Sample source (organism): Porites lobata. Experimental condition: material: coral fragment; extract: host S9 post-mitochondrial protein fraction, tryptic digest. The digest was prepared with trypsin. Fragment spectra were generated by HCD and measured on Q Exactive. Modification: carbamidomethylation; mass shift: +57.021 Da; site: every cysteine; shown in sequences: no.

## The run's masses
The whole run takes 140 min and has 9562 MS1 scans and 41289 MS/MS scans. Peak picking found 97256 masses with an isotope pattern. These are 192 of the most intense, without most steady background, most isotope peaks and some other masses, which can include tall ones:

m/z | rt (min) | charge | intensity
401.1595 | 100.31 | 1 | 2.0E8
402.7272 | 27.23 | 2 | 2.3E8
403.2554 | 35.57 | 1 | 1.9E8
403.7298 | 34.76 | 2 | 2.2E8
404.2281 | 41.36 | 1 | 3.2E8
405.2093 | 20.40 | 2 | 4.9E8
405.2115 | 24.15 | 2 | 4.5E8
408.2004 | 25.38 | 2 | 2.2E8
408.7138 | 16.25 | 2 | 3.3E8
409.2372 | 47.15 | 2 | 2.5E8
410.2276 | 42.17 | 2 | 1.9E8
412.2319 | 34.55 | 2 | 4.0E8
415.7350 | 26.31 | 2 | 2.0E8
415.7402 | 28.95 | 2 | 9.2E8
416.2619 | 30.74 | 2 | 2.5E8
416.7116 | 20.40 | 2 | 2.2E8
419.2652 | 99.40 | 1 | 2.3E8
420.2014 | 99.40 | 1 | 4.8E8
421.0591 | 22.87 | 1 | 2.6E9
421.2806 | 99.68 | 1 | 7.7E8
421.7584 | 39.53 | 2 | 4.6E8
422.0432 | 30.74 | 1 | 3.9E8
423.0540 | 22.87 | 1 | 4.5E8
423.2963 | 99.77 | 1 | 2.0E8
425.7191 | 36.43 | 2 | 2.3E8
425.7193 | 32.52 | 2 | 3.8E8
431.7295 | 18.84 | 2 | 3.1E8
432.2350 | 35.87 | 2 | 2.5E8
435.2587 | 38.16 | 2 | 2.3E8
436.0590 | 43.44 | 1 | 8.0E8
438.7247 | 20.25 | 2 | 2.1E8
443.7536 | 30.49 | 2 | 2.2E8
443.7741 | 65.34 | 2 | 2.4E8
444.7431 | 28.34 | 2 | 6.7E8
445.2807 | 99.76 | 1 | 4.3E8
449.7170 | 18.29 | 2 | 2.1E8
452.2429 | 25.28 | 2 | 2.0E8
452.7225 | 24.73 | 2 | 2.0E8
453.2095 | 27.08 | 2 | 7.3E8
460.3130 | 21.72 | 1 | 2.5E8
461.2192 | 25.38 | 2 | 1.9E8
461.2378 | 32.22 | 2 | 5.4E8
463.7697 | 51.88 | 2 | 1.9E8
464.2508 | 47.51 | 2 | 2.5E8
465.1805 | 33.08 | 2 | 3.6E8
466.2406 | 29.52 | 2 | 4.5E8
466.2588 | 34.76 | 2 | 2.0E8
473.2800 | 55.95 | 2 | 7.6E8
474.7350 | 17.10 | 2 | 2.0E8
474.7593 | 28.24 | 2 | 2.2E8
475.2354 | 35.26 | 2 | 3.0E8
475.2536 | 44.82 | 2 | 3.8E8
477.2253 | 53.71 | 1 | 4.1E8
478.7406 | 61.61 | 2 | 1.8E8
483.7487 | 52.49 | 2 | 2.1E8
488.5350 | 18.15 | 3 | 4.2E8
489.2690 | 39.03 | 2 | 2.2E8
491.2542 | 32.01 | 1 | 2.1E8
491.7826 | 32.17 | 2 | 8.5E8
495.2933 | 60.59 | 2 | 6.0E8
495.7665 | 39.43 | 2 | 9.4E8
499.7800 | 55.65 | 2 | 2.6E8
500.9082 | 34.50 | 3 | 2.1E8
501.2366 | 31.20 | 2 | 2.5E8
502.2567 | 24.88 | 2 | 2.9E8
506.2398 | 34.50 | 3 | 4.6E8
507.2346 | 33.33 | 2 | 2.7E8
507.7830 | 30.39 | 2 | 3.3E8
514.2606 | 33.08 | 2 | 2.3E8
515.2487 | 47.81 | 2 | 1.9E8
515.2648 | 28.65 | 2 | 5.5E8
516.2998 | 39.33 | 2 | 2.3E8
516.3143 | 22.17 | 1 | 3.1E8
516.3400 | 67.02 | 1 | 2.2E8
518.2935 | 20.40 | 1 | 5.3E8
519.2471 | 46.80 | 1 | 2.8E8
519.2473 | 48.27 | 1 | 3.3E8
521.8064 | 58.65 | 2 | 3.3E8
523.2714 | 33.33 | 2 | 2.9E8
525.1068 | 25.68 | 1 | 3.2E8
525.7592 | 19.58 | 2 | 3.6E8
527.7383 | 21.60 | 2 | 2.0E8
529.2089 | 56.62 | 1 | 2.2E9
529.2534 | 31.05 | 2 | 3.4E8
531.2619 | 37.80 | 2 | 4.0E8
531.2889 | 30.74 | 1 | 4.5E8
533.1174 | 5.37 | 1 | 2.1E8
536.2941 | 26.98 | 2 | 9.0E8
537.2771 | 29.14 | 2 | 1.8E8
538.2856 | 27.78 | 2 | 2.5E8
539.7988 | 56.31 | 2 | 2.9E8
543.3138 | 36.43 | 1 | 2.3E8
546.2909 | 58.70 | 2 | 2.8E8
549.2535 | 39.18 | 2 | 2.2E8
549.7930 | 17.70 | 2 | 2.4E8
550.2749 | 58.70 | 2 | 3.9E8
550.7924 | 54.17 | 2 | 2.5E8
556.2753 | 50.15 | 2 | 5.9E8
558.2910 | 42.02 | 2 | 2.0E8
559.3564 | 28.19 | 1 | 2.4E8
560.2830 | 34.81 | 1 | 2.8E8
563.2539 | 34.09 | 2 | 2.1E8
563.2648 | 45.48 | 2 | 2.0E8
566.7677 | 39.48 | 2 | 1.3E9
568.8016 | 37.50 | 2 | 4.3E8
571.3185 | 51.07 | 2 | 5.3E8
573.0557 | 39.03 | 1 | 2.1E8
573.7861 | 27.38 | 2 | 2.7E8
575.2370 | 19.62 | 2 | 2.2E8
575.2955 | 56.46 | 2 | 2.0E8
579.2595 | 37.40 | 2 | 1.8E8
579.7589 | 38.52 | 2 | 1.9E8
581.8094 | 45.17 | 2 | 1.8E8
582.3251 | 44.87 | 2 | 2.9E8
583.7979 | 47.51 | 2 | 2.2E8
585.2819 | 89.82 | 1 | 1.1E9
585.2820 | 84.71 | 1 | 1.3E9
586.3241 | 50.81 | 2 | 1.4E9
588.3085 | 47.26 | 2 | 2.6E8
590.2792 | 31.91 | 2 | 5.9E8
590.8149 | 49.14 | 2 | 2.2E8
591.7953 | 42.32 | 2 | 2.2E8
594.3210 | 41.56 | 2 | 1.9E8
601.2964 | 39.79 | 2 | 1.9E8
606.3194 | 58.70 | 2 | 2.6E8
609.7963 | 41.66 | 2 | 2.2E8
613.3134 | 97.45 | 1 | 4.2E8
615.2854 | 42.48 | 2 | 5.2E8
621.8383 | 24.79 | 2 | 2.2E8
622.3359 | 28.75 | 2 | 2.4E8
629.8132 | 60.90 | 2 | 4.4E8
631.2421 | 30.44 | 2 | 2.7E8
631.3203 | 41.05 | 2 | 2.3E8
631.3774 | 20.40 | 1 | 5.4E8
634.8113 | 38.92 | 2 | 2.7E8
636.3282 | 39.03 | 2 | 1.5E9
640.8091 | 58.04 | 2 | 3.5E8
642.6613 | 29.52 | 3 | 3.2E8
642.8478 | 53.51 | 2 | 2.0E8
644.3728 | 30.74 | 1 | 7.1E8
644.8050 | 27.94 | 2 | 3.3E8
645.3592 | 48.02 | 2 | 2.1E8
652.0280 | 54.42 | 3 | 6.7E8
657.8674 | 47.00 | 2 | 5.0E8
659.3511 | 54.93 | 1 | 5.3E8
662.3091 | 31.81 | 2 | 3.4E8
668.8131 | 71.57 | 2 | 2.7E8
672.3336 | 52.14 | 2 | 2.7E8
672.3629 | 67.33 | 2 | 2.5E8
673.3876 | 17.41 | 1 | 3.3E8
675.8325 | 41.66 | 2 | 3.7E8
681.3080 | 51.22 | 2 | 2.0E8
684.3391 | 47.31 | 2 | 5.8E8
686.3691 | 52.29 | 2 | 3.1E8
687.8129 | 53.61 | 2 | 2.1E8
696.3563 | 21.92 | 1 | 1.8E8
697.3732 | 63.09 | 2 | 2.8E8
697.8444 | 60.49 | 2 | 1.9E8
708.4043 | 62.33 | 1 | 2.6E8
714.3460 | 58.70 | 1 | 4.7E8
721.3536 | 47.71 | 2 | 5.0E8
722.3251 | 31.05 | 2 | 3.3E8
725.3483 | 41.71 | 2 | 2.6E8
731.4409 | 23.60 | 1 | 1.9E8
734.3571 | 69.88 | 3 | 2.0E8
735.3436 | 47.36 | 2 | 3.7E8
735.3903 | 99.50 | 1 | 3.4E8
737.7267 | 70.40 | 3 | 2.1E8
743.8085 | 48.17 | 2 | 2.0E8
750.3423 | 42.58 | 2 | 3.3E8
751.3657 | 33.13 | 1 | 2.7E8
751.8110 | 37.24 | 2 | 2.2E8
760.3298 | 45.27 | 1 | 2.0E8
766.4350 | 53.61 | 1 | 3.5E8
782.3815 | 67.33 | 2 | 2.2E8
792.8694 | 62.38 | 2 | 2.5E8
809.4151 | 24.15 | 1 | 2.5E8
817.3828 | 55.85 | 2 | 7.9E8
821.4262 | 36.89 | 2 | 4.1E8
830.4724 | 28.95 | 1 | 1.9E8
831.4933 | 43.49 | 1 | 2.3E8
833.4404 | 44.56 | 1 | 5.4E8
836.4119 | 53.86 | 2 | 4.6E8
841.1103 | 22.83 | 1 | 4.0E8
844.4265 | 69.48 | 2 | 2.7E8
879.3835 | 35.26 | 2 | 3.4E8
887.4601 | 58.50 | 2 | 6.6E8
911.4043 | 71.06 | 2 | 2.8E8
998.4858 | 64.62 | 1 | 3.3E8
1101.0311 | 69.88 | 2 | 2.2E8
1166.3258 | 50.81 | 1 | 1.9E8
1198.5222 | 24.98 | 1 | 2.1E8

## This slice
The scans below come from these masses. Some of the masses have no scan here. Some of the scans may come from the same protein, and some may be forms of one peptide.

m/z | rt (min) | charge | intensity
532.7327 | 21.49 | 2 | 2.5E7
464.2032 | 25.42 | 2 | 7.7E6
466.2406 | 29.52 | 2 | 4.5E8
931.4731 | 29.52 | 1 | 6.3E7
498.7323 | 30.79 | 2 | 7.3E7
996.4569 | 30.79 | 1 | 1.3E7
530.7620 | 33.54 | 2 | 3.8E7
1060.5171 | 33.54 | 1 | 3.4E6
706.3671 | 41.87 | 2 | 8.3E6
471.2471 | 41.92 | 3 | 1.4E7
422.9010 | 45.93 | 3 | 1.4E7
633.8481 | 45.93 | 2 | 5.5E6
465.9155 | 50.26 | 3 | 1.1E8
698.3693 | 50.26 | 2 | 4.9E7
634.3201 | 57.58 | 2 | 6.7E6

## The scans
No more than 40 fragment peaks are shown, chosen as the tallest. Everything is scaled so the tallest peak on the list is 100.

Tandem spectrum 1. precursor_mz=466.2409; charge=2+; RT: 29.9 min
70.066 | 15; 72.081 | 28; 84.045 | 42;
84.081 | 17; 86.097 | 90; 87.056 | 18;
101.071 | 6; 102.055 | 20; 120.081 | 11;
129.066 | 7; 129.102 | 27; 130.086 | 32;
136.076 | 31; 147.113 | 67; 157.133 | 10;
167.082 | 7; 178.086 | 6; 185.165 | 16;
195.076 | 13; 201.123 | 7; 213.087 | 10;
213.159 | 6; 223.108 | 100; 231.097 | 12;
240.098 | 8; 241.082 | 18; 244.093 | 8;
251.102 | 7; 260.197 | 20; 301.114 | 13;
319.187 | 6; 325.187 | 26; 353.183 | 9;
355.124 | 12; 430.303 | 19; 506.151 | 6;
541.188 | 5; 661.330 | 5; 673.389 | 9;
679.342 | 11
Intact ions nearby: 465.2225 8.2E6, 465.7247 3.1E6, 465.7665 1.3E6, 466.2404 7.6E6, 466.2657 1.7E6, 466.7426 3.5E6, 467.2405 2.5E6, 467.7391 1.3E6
Plausible peptides:
#1 EENEGLIK (0.98)
Matched peaks: 86.097 (imm L/I) | 147.113 (y1) | 84.045 (imm E-H2O) | 130.086 (y1-NH3) | 129.102 (y1-H2O) | 260.197 (y2) | 102.055 (a1) | 430.303 (y4) | 241.082 (b2-H2O) | 87.056 (imm N) | 84.081 (imm K-NH3) | 301.114 (internal-NEG) | 355.124 (b3-H2O) | 231.097 (a2) | 673.389 (y6) | 541.188 (b5-H2O)

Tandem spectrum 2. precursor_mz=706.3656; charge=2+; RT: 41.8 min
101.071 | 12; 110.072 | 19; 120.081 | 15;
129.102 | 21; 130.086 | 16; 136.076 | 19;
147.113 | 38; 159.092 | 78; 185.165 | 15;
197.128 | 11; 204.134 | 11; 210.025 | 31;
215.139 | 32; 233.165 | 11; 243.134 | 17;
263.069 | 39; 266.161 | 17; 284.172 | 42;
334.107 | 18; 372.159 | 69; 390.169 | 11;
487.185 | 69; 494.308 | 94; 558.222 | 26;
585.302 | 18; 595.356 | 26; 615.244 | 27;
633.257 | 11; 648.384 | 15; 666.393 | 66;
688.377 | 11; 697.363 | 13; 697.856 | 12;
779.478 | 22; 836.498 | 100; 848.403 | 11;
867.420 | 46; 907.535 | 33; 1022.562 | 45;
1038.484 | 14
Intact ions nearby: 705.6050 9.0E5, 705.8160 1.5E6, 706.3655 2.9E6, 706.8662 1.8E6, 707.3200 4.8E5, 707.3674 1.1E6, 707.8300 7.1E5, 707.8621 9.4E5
Plausible peptides:
#1 ELM[+15.9949]DAGIATPLHK (0.99)
Matched peaks: 836.498 (y8) | 494.308 (y4) | 487.185 (b4-H2O) | 372.159 (b3-H2O) | 666.393 (y6) | 1022.562 (y10) | 284.172 (y2) | 263.069 (internal-M[+15.9949]D) | 147.113 (y1) | 907.535 (y9) | 215.139 (a2) | 615.244 (b6-H2O) | 595.356 (y5) | 558.222 (b5-H2O) | 779.478 (y7) | 129.102 (y1-H2O) | 110.072 (imm H) | 334.107 (internal-M[+15.9949]DA) | 585.302 (y11²⁺) | 266.161 (y2-H2O) | 243.134 (b2) | 130.086 (y1-NH3) | 648.384 (y6-H2O) | 697.363 (precursor-H2O²⁺) | 697.856 (precursor-NH3²⁺) | 633.257 (b6) | 390.169 (b3)

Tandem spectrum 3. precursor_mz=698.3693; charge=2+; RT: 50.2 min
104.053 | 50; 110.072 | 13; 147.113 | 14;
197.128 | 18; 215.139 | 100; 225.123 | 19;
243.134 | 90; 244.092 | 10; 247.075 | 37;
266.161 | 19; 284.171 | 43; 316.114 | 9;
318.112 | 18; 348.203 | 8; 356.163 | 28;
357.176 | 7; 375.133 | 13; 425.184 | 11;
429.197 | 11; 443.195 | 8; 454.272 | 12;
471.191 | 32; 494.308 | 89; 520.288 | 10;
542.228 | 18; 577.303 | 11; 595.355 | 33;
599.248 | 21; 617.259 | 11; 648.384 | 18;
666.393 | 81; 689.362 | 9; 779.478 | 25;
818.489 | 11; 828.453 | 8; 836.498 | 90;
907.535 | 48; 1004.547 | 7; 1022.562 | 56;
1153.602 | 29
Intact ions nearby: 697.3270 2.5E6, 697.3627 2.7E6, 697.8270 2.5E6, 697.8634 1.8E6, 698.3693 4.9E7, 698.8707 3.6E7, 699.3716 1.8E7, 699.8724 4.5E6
Relative to scan 2, this peptide measures about 15.99 Da lighter. The peaks in common include scan 2's y2, y4, y5, y6, y7, y8, y9 and y10. Shifted by that mass, divided by the ion's charge: scan 2's b6 to 617.259, y11²⁺ to 577.303.
Plausible peptides:
#1 ELMDAGIATPLHK (0.99)
Matched peaks: 215.139 (a2) | 243.134 (b2) | 836.498 (y8) | 494.308 (y4) | 666.393 (y6) | 1022.562 (y10) | 104.053 (imm M) | 907.535 (y9) | 284.171 (y2) | 247.075 (internal-MD) | 595.355 (y5) | 471.191 (b4-H2O) | 1153.602 (y11) | 356.163 (b3-H2O) | 779.478 (y7) | 599.248 (b6-H2O) | 266.161 (y2-H2O) | 225.123 (b2-H2O) | 542.228 (b5-H2O) | 648.384 (y6-H2O) | 318.112 (internal-MDA) | 147.113 (y1) | 375.133 (internal-MDAG) | 110.072 (imm H) | 454.272 (y9²⁺) | 818.489 (y8-H2O) | 617.259 (b6) | 577.303 (y11²⁺) | 244.092 (internal-DAG) | 689.362 (precursor-H2O²⁺) | 348.203 (internal-PLH) | 1004.547 (y10-H2O) | 357.176 (internal-DAGI)

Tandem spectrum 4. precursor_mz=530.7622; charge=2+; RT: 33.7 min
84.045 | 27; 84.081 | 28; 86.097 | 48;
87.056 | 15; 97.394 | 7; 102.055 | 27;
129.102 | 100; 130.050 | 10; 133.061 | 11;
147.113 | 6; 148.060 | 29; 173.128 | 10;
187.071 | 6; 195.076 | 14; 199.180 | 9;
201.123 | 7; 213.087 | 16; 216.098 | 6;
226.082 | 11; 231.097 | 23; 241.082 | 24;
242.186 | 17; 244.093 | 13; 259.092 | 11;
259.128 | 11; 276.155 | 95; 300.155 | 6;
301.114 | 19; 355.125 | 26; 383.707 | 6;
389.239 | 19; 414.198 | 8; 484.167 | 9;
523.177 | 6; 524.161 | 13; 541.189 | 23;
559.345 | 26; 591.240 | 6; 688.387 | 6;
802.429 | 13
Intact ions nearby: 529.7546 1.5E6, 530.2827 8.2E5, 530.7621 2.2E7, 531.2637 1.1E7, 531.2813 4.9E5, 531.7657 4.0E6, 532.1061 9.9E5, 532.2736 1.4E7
Relative to scan 1, this peptide measures about 129.04 Da heavier. Shifted by that mass: scan 1's y1 to 276.155 (y2 here), y2 to 389.239 (y3 here), y4 to 559.345 (y5 here), y6 to 802.429 (y7 here).
Plausible peptides:
#1 EENEGLIKE (0.99)
Matched peaks: 276.155 (y2) | 86.097 (imm L/I) | 148.060 (y1) | 84.081 (imm K-NH3) | 102.055 (a1) | 84.045 (imm E-H2O) | 355.125 (b3-H2O) | 559.345 (y5) | 241.082 (b2-H2O) | 541.189 (b5-H2O) | 231.097 (a2) | 301.114 (internal-NEG) | 389.239 (y3) | 242.186 (internal-IK) | 87.056 (imm N) | 802.429 (y7) | 244.093 (internal-EN) | 226.082 (internal-EN-H2O) | 259.128 (y2-NH3) | 259.092 (b2) | 130.050 (y1-H2O) | 484.167 (b4-H2O) | 414.198 (internal-NEGL) | 300.155 (internal-EGL) | 187.071 (internal-EG) | 688.387 (y6) | 216.098 (internal-EN-CO)

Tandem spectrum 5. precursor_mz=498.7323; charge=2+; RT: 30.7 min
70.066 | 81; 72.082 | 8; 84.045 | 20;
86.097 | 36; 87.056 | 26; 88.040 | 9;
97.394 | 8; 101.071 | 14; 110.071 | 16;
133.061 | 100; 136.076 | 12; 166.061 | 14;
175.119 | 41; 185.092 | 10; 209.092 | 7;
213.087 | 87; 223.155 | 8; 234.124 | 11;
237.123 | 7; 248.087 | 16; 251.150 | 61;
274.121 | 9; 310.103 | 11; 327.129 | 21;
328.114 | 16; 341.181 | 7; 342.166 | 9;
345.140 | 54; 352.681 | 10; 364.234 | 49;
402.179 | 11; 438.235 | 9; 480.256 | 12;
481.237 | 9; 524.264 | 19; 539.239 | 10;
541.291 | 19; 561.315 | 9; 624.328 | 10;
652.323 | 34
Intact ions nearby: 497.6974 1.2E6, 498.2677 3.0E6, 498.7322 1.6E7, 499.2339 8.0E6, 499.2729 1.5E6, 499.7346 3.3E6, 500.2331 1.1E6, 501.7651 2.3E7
Plausible peptides:
#1 IHLCQPDN (0.99)
Matched peaks: 133.061 (y1) | 213.087 (internal-PD) | 70.066 (imm P) | 251.150 (b2) | 345.140 (y3) | 364.234 (b3) | 86.097 (imm L/I) | 652.323 (b5) | 87.056 (imm N) | 327.129 (y3-H2O) | 84.045 (imm Q-NH3) | 524.264 (b4) | 328.114 (y3-NH3) | 248.087 (y2) | 110.071 (imm H) | 101.071 (imm Q) | 402.179 (internal-LCQ) | 185.092 (internal-PD-CO) | 539.239 (internal-HLCQ) | 624.328 (a5) | 274.121 (internal-LC) | 88.040 (imm D) | 223.155 (a2)

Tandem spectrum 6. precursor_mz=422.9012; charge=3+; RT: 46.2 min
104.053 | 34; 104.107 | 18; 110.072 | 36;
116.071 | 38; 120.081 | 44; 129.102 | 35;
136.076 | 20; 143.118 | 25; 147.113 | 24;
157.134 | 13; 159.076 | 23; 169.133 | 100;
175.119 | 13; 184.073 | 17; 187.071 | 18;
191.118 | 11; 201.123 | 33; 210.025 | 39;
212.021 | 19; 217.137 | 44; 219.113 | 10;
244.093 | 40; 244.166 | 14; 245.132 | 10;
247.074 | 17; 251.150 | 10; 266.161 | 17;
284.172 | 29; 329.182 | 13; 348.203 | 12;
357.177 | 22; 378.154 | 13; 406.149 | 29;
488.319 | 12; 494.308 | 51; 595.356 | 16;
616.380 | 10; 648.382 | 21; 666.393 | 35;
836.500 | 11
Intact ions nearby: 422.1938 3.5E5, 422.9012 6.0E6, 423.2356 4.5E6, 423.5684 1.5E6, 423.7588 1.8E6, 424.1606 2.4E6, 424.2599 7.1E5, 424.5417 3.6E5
Against scan 3, this peptide measures about 129.04 Da lighter. Shared peaks include scan 3's y1, y2, y4, y5, y6 and y8.
Plausible peptides:
#1 LMDAGIATPLHK (0.99)
Matched peaks: 494.308 (y4) | 217.137 (a2) | 244.093 (internal-DAG) | 110.072 (imm H) | 666.393 (y6) | 129.102 (y1-H2O) | 104.053 (imm M) | 284.172 (y2) | 147.113 (y1) | 357.177 (internal-DAGI) | 648.382 (y6-H2O) | 266.161 (y2-H2O) | 595.356 (y5) | 348.203 (internal-PLH) | 836.500 (y8) | 245.132 (b2)

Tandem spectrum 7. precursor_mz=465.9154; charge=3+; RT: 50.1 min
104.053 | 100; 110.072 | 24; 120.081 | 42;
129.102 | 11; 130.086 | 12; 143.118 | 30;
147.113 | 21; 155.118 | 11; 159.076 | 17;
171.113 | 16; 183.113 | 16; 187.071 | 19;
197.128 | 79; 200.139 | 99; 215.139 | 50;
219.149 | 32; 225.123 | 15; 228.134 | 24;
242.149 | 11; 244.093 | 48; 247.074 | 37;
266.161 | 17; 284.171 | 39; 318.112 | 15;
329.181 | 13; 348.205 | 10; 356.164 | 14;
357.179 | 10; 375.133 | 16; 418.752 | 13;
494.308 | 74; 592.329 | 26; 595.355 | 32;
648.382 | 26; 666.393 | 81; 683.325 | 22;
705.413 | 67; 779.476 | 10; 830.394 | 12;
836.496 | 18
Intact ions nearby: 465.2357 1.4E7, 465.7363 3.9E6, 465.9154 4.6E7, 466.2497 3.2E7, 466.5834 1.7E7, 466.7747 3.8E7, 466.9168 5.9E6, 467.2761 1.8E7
The same neutral mass as scan 3, in a different charge state and at about the same time. Shared peaks include scan 3's y1, y2, y4, y5, y6, y7 and y8.
Plausible peptides:
#1 ELMDAGIATPLHK (0.99)
Matched peaks: 104.053 (imm M) | 666.393 (y6) | 494.308 (y4) | 215.139 (a2) | 244.093 (internal-DAG) | 284.171 (y2) | 247.074 (internal-MD) | 595.355 (y5) | 143.118 (internal-GI-CO) | 648.382 (y6-H2O) | 110.072 (imm H) | 147.113 (y1) | 187.071 (internal-DA) | 836.496 (y8) | 266.161 (y2-H2O) | 159.076 (internal-DA-CO) | 171.113 (internal-GI) | 375.133 (internal-MDAG) | 225.123 (b2-H2O) | 318.112 (internal-MDA) | 356.164 (b3-H2O) | 418.752 (y8²⁺) | 130.086 (y1-NH3) | 129.102 (y1-H2O) | 242.149 (internal-AGI) | 357.179 (internal-DAGI) | 779.476 (y7) | 348.205 (internal-PLH)

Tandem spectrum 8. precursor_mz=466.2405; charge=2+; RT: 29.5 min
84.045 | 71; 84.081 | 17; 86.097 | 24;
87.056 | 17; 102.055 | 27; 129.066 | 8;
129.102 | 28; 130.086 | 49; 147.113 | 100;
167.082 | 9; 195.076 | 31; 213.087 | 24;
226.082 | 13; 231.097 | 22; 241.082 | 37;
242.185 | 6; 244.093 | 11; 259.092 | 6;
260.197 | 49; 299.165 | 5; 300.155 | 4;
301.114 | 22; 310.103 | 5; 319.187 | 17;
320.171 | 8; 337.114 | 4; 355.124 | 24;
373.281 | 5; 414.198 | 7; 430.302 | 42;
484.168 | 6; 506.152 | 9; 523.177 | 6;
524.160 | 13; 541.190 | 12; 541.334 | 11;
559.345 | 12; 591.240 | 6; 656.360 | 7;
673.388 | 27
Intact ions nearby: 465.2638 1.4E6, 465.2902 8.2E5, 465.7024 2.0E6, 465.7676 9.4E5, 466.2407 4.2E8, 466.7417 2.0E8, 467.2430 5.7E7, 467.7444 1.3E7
The same precursor as scan 1 and at about the same time. Shared peaks include scan 1's y1, y2, y4 and y6.
Plausible peptides:
#1 EENEGLIK (0.99)
Matched peaks: 147.113 (y1) | 84.045 (imm E-H2O) | 130.086 (y1-NH3) | 260.197 (y2) | 430.302 (y4) | 241.082 (b2-H2O) | 129.102 (y1-H2O) | 102.055 (a1) | 673.388 (y6) | 86.097 (imm L/I) | 355.124 (b3-H2O) | 301.114 (internal-NEG) | 231.097 (a2) | 84.081 (imm K-NH3) | 87.056 (imm N) | 226.082 (internal-EN-H2O) | 559.345 (y5) | 541.190 (b5-H2O) | 244.093 (internal-EN) | 541.334 (y5-H2O) | 656.360 (y6-NH3) | 414.198 (internal-NEGL) | 259.092 (b2) | 242.185 (y2-H2O) | 484.168 (b4-H2O) | 373.281 (y3) | 300.155 (internal-EGL)

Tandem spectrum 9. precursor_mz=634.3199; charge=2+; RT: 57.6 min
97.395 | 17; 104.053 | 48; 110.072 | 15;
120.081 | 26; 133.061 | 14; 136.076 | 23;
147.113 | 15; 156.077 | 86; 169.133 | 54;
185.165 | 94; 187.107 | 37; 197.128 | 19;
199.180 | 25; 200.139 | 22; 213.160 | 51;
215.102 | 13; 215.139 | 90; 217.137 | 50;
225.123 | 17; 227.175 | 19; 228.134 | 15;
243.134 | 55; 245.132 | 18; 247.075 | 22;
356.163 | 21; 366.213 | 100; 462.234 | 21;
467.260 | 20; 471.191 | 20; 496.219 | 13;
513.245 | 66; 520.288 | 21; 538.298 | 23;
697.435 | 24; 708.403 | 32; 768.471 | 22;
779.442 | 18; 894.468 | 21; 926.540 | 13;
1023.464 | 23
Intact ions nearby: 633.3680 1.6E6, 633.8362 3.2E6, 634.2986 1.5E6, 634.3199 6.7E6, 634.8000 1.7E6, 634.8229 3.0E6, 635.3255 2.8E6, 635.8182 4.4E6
Compared with scan 3, this peptide measures about 128.10 Da lighter. The peaks in common include that scan's b2. Moved by the same mass: that scan's y2 to 156.077 (y1 here), y4 to 366.213 (y3 here), y5 to 467.260 (y4 here), y6 to 538.298 (y5 here), y8 to 708.403 (y7 here).
Plausible peptides:
#1 ELMDAGIATPLH (0.99)
Matched peaks: 366.213 (y3) | 215.139 (a2) | 156.077 (y1) | 243.134 (b2) | 217.137 (internal-LM-CO) | 104.053 (imm M) | 708.403 (y7) | 538.298 (y5) | 247.075 (internal-MD) | 894.468 (y9) | 356.163 (b3-H2O) | 520.288 (y5-H2O) | 471.191 (b4-H2O) | 467.260 (y4) | 779.442 (y8) | 245.132 (internal-LM) | 225.123 (b2-H2O) | 110.072 (imm H)

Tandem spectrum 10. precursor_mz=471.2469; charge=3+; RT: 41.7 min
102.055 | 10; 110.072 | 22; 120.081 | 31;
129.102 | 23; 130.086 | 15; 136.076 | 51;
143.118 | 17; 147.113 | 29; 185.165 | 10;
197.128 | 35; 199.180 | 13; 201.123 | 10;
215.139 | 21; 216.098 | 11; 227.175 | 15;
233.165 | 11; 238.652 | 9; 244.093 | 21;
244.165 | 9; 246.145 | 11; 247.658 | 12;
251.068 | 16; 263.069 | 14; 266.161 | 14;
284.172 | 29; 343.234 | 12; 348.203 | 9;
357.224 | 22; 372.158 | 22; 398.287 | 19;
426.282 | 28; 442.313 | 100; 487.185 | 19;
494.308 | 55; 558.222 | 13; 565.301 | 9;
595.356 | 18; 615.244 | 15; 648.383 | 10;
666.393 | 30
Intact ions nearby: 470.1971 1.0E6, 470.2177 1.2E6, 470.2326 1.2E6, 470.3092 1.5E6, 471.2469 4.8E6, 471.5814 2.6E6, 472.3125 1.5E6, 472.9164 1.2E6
Same neutral mass as scan 2, at another charge and at about the same time. Shared peaks include scan 2's y1, y2, y4, y5 and y6.
Plausible peptides:
#1 ELM[+15.9949]DAGIATPLHK (0.90)
Matched peaks: 494.308 (y4) | 666.393 (y6) | 147.113 (y1) | 284.172 (y2) | 129.102 (y1-H2O) | 372.158 (b3-H2O) | 110.072 (imm H) | 244.093 (internal-DAG) | 215.139 (a2) | 487.185 (b4-H2O) | 595.356 (y5) | 130.086 (y1-NH3) | 615.244 (b6-H2O) | 266.161 (y2-H2O) | 558.222 (b5-H2O) | 247.658 (y4²⁺) | 648.383 (y6-H2O) | 102.055 (a1) | 348.203 (internal-PLH)

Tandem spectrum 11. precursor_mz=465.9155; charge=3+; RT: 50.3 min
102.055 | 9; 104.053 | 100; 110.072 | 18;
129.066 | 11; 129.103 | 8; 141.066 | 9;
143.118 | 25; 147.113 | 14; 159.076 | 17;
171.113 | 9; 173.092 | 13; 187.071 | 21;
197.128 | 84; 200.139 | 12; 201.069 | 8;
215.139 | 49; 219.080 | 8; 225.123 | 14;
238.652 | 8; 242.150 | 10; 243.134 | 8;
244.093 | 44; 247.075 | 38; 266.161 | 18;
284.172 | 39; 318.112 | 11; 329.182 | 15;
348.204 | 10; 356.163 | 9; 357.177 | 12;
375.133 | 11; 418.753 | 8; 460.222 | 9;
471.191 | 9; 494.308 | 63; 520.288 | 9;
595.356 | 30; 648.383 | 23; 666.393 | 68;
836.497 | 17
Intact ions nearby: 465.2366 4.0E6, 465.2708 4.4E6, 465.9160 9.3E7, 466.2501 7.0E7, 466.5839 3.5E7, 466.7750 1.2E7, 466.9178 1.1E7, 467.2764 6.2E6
The same precursor as scan 7 and at about the same time. The peaks in common include scan 7's y1, y2, y4, y5, y6, y8 and y8²⁺.
Plausible peptides:
#1 ELMDAGIATPLHK (0.99)
Matched peaks: 104.053 (imm M) | 666.393 (y6) | 494.308 (y4) | 215.139 (a2) | 244.093 (internal-DAG) | 284.172 (y2) | 247.075 (internal-MD) | 595.356 (y5) | 143.118 (internal-GI-CO) | 648.383 (y6-H2O) | 187.071 (internal-DA) | 110.072 (imm H) | 266.161 (y2-H2O) | 836.497 (y8) | 159.076 (internal-DA-CO) | 147.113 (y1) | 225.123 (b2-H2O) | 173.092 (internal-AT) | 357.177 (internal-DAGI) | 375.133 (internal-MDAG) | 318.112 (internal-MDA) | 129.066 (internal-AG) | 348.204 (internal-PLH) | 242.150 (internal-AGI) | 102.055 (a1) | 471.191 (b4-H2O) | 356.163 (b3-H2O) | 171.113 (internal-GI) | 418.753 (y8²⁺) | 243.134 (b2) | 129.103 (y1-H2O) | 219.080 (internal-MD-CO)

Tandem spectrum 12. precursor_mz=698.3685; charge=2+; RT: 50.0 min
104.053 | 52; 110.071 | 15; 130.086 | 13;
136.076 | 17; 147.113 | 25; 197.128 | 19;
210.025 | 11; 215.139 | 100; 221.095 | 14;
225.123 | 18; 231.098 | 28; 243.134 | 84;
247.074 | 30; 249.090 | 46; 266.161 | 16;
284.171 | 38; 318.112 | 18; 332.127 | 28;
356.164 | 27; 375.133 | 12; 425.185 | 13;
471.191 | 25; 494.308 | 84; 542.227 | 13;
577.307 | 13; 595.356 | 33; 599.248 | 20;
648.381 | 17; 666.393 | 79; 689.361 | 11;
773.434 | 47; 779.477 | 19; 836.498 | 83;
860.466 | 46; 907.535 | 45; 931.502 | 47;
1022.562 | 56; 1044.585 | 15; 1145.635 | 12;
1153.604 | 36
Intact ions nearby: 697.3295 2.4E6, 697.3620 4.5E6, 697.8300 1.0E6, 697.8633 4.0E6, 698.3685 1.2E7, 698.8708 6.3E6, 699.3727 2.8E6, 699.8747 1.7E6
The same precursor as scan 3 and at about the same time. The peaks in common include that scan's y5, y6, y7, y8, y9, y10, y11 and y11²⁺.
Plausible peptides:
#1 ELMDAGIATPLHK (0.99)
Matched peaks: 215.139 (a2) | 243.134 (b2) | 494.308 (y4) | 836.498 (y8) | 666.393 (y6) | 1022.562 (y10) | 104.053 (imm M) | 907.535 (y9) | 284.171 (y2) | 1153.604 (y11) | 595.356 (y5) | 247.074 (internal-MD) | 356.164 (b3-H2O) | 147.113 (y1) | 471.191 (b4-H2O) | 599.248 (b6-H2O) | 779.477 (y7) | 225.123 (b2-H2O) | 318.112 (internal-MDA) | 648.381 (y6-H2O) | 266.161 (y2-H2O) | 110.071 (imm H) | 130.086 (y1-NH3) | 577.307 (y11²⁺) | 542.227 (b5-H2O) | 375.133 (internal-MDAG) | 689.361 (precursor-H2O²⁺)

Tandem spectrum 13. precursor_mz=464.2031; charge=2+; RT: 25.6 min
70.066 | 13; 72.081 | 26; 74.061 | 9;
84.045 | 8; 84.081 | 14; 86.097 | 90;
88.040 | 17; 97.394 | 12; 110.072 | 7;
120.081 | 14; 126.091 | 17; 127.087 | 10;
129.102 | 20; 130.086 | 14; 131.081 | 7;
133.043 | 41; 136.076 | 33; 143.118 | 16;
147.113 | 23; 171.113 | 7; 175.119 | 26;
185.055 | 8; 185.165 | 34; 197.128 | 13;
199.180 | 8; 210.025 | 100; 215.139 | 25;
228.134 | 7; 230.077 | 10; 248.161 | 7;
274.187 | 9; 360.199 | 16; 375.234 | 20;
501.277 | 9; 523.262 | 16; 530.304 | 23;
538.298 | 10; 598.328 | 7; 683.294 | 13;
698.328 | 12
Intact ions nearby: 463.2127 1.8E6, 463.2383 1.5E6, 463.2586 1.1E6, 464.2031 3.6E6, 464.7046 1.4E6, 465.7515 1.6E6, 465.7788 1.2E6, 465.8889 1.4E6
Plausible peptides:
#1 DNCYTVR (0.85)
#2 other (0.15)
Matched peaks: 133.043 (imm C(cam)) | 136.076 (imm Y) | 72.081 (imm V) | 175.119 (y1) | 375.234 (y3) | 88.040 (a1) | 698.328 (y5) | 230.077 (b2) | 538.298 (y4) | 74.061 (imm T) | 274.187 (y2)

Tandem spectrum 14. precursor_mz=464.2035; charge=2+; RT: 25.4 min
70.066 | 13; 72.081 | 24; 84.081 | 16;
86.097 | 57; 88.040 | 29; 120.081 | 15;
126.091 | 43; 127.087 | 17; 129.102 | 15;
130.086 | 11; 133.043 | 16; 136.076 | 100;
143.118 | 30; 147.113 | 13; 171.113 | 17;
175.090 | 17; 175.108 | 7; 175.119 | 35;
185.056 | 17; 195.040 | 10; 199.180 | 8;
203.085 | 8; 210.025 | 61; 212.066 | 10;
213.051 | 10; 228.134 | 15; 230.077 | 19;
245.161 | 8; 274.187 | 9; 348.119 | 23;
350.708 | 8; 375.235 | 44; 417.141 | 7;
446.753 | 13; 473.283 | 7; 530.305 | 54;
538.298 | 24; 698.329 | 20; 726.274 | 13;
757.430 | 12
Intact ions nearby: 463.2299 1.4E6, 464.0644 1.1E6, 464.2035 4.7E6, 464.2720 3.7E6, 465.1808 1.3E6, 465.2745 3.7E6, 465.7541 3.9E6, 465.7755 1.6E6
Same precursor as scan 13 and at about the same time. Shared peaks include that scan's b2, y1, y2, y3, y4 and y5.
Plausible peptides:
#1 DNCYTVR (0.99)
Matched peaks: 136.076 (imm Y) | 375.235 (y3) | 175.119 (y1) | 88.040 (a1) | 538.298 (y4) | 72.081 (imm V) | 698.329 (y5) | 230.077 (b2) | 133.043 (imm C(cam)) | 213.051 (b2-NH3) | 212.066 (b2-H2O) | 274.187 (y2)

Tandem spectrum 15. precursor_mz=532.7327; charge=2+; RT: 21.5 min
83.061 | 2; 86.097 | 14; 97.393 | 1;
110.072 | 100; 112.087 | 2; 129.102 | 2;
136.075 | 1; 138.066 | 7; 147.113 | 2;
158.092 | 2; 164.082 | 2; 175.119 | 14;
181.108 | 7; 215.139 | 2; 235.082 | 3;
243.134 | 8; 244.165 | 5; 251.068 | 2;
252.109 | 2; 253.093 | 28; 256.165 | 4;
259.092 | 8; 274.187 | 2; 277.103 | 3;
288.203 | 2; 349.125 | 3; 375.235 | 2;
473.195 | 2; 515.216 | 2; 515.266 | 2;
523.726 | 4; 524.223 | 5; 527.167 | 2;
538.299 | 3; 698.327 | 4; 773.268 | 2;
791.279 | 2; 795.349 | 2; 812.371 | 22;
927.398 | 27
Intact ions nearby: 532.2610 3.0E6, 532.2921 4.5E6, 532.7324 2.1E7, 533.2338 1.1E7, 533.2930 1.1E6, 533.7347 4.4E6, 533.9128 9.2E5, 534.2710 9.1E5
Against scan 14, this peptide measures about 137.06 Da heavier. Shared peaks include scan 14's y1, y2, y3, y4 and y5.
Plausible peptides:
#1 HDNCYTVR (0.99)
Matched peaks: 110.072 (imm H) | 253.093 (b2) | 927.398 (y7) | 812.371 (y6) | 175.119 (y1) | 524.223 (precursor-NH3²⁺) | 523.726 (precursor-H2O²⁺) | 698.327 (y5) | 349.125 (b3-H2O) | 235.082 (b2-H2O) | 538.299 (y4) | 274.187 (y2) | 375.235 (y3) | 112.087 (imm R-NH3) | 791.279 (b6) | 795.349 (y6-NH3) | 158.092 (y1-NH3) | 527.167 (b4) | 773.268 (b6-H2O) | 136.075 (imm Y)

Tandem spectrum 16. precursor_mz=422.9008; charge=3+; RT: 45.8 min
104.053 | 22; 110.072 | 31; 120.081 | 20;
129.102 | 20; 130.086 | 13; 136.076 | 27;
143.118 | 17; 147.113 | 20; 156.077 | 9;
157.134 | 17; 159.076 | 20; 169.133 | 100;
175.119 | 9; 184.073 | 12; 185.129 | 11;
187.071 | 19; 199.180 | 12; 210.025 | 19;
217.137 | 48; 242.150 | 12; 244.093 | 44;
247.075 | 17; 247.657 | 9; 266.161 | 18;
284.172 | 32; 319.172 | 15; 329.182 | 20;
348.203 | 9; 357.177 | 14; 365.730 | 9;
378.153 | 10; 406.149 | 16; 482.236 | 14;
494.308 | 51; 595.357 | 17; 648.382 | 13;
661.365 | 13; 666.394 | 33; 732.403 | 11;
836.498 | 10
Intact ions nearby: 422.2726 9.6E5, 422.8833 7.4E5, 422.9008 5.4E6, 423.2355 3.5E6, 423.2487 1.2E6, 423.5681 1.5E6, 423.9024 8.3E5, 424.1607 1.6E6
Same precursor as scan 6 and at about the same time. The peaks in common include that scan's y1, y2, y4, y5, y6 and y8.
Plausible peptides:
#1 LMDAGIATPLHK (0.99)
Matched peaks: 494.308 (y4) | 217.137 (a2) | 244.093 (internal-DAG) | 666.394 (y6) | 284.172 (y2) | 110.072 (imm H) | 104.053 (imm M) | 147.113 (y1) | 129.102 (y1-H2O) | 266.161 (y2-H2O) | 595.357 (y5) | 357.177 (internal-DAGI) | 130.086 (y1-NH3) | 648.382 (y6-H2O) | 242.150 (internal-AGI) | 836.498 (y8) | 247.657 (y4²⁺) | 348.203 (internal-PLH)

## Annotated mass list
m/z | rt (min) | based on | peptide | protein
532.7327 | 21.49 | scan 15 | HDNCYTVR | phosphoenolpyruvate carboxykinase (GTP) (A0ABN8QBF0)
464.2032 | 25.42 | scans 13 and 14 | DNCYTVR | phosphoenolpyruvate carboxykinase (GTP) (A0ABN8QBF0)
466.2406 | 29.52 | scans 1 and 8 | EENEGLIK | phosphoenolpyruvate carboxykinase (GTP) (A0ABN8QBF0)
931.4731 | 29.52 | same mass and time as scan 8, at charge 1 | EENEGLIK | phosphoenolpyruvate carboxykinase (GTP) (A0ABN8QBF0)
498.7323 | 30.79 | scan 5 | IHLCQPDN | phosphoenolpyruvate carboxykinase (GTP) (A0ABN8QBF0)
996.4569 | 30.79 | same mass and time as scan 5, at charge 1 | IHLCQPDN | phosphoenolpyruvate carboxykinase (GTP) (A0ABN8QBF0)
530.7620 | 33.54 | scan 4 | EENEGLIKE | phosphoenolpyruvate carboxykinase (GTP) (A0ABN8QBF0)
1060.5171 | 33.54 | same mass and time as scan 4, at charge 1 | EENEGLIKE | phosphoenolpyruvate carboxykinase (GTP) (A0ABN8QBF0)
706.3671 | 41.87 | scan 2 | ELM[+15.9949]DAGIATPLHK | phosphoenolpyruvate carboxykinase (GTP) (A0ABN8QBF0)
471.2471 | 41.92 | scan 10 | ELM[+15.9949]DAGIATPLHK | phosphoenolpyruvate carboxykinase (GTP) (A0ABN8QBF0)
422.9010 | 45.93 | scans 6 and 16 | LMDAGIATPLHK | phosphoenolpyruvate carboxykinase (GTP) (A0ABN8QBF0)
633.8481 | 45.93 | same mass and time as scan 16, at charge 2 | LMDAGIATPLHK | phosphoenolpyruvate carboxykinase (GTP) (A0ABN8QBF0)
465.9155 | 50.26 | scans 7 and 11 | ELMDAGIATPLHK | phosphoenolpyruvate carboxykinase (GTP) (A0ABN8QBF0)
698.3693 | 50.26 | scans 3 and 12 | ELMDAGIATPLHK | phosphoenolpyruvate carboxykinase (GTP) (A0ABN8QBF0)
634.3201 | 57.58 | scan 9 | ELMDAGIATPLH | phosphoenolpyruvate carboxykinase (GTP) (A0ABN8QBF0)

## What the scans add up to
- Scans 1, 2, 3, 4, 5, 6, 7, 8, 9, 10, 11, 12, 13, 14, 15 and 16: 8 peptides of phosphoenolpyruvate carboxykinase (GTP) (PLOB_00004381, A0ABN8QBF0). These scans cover residues 31-38 and 47-75 of its 626 residues.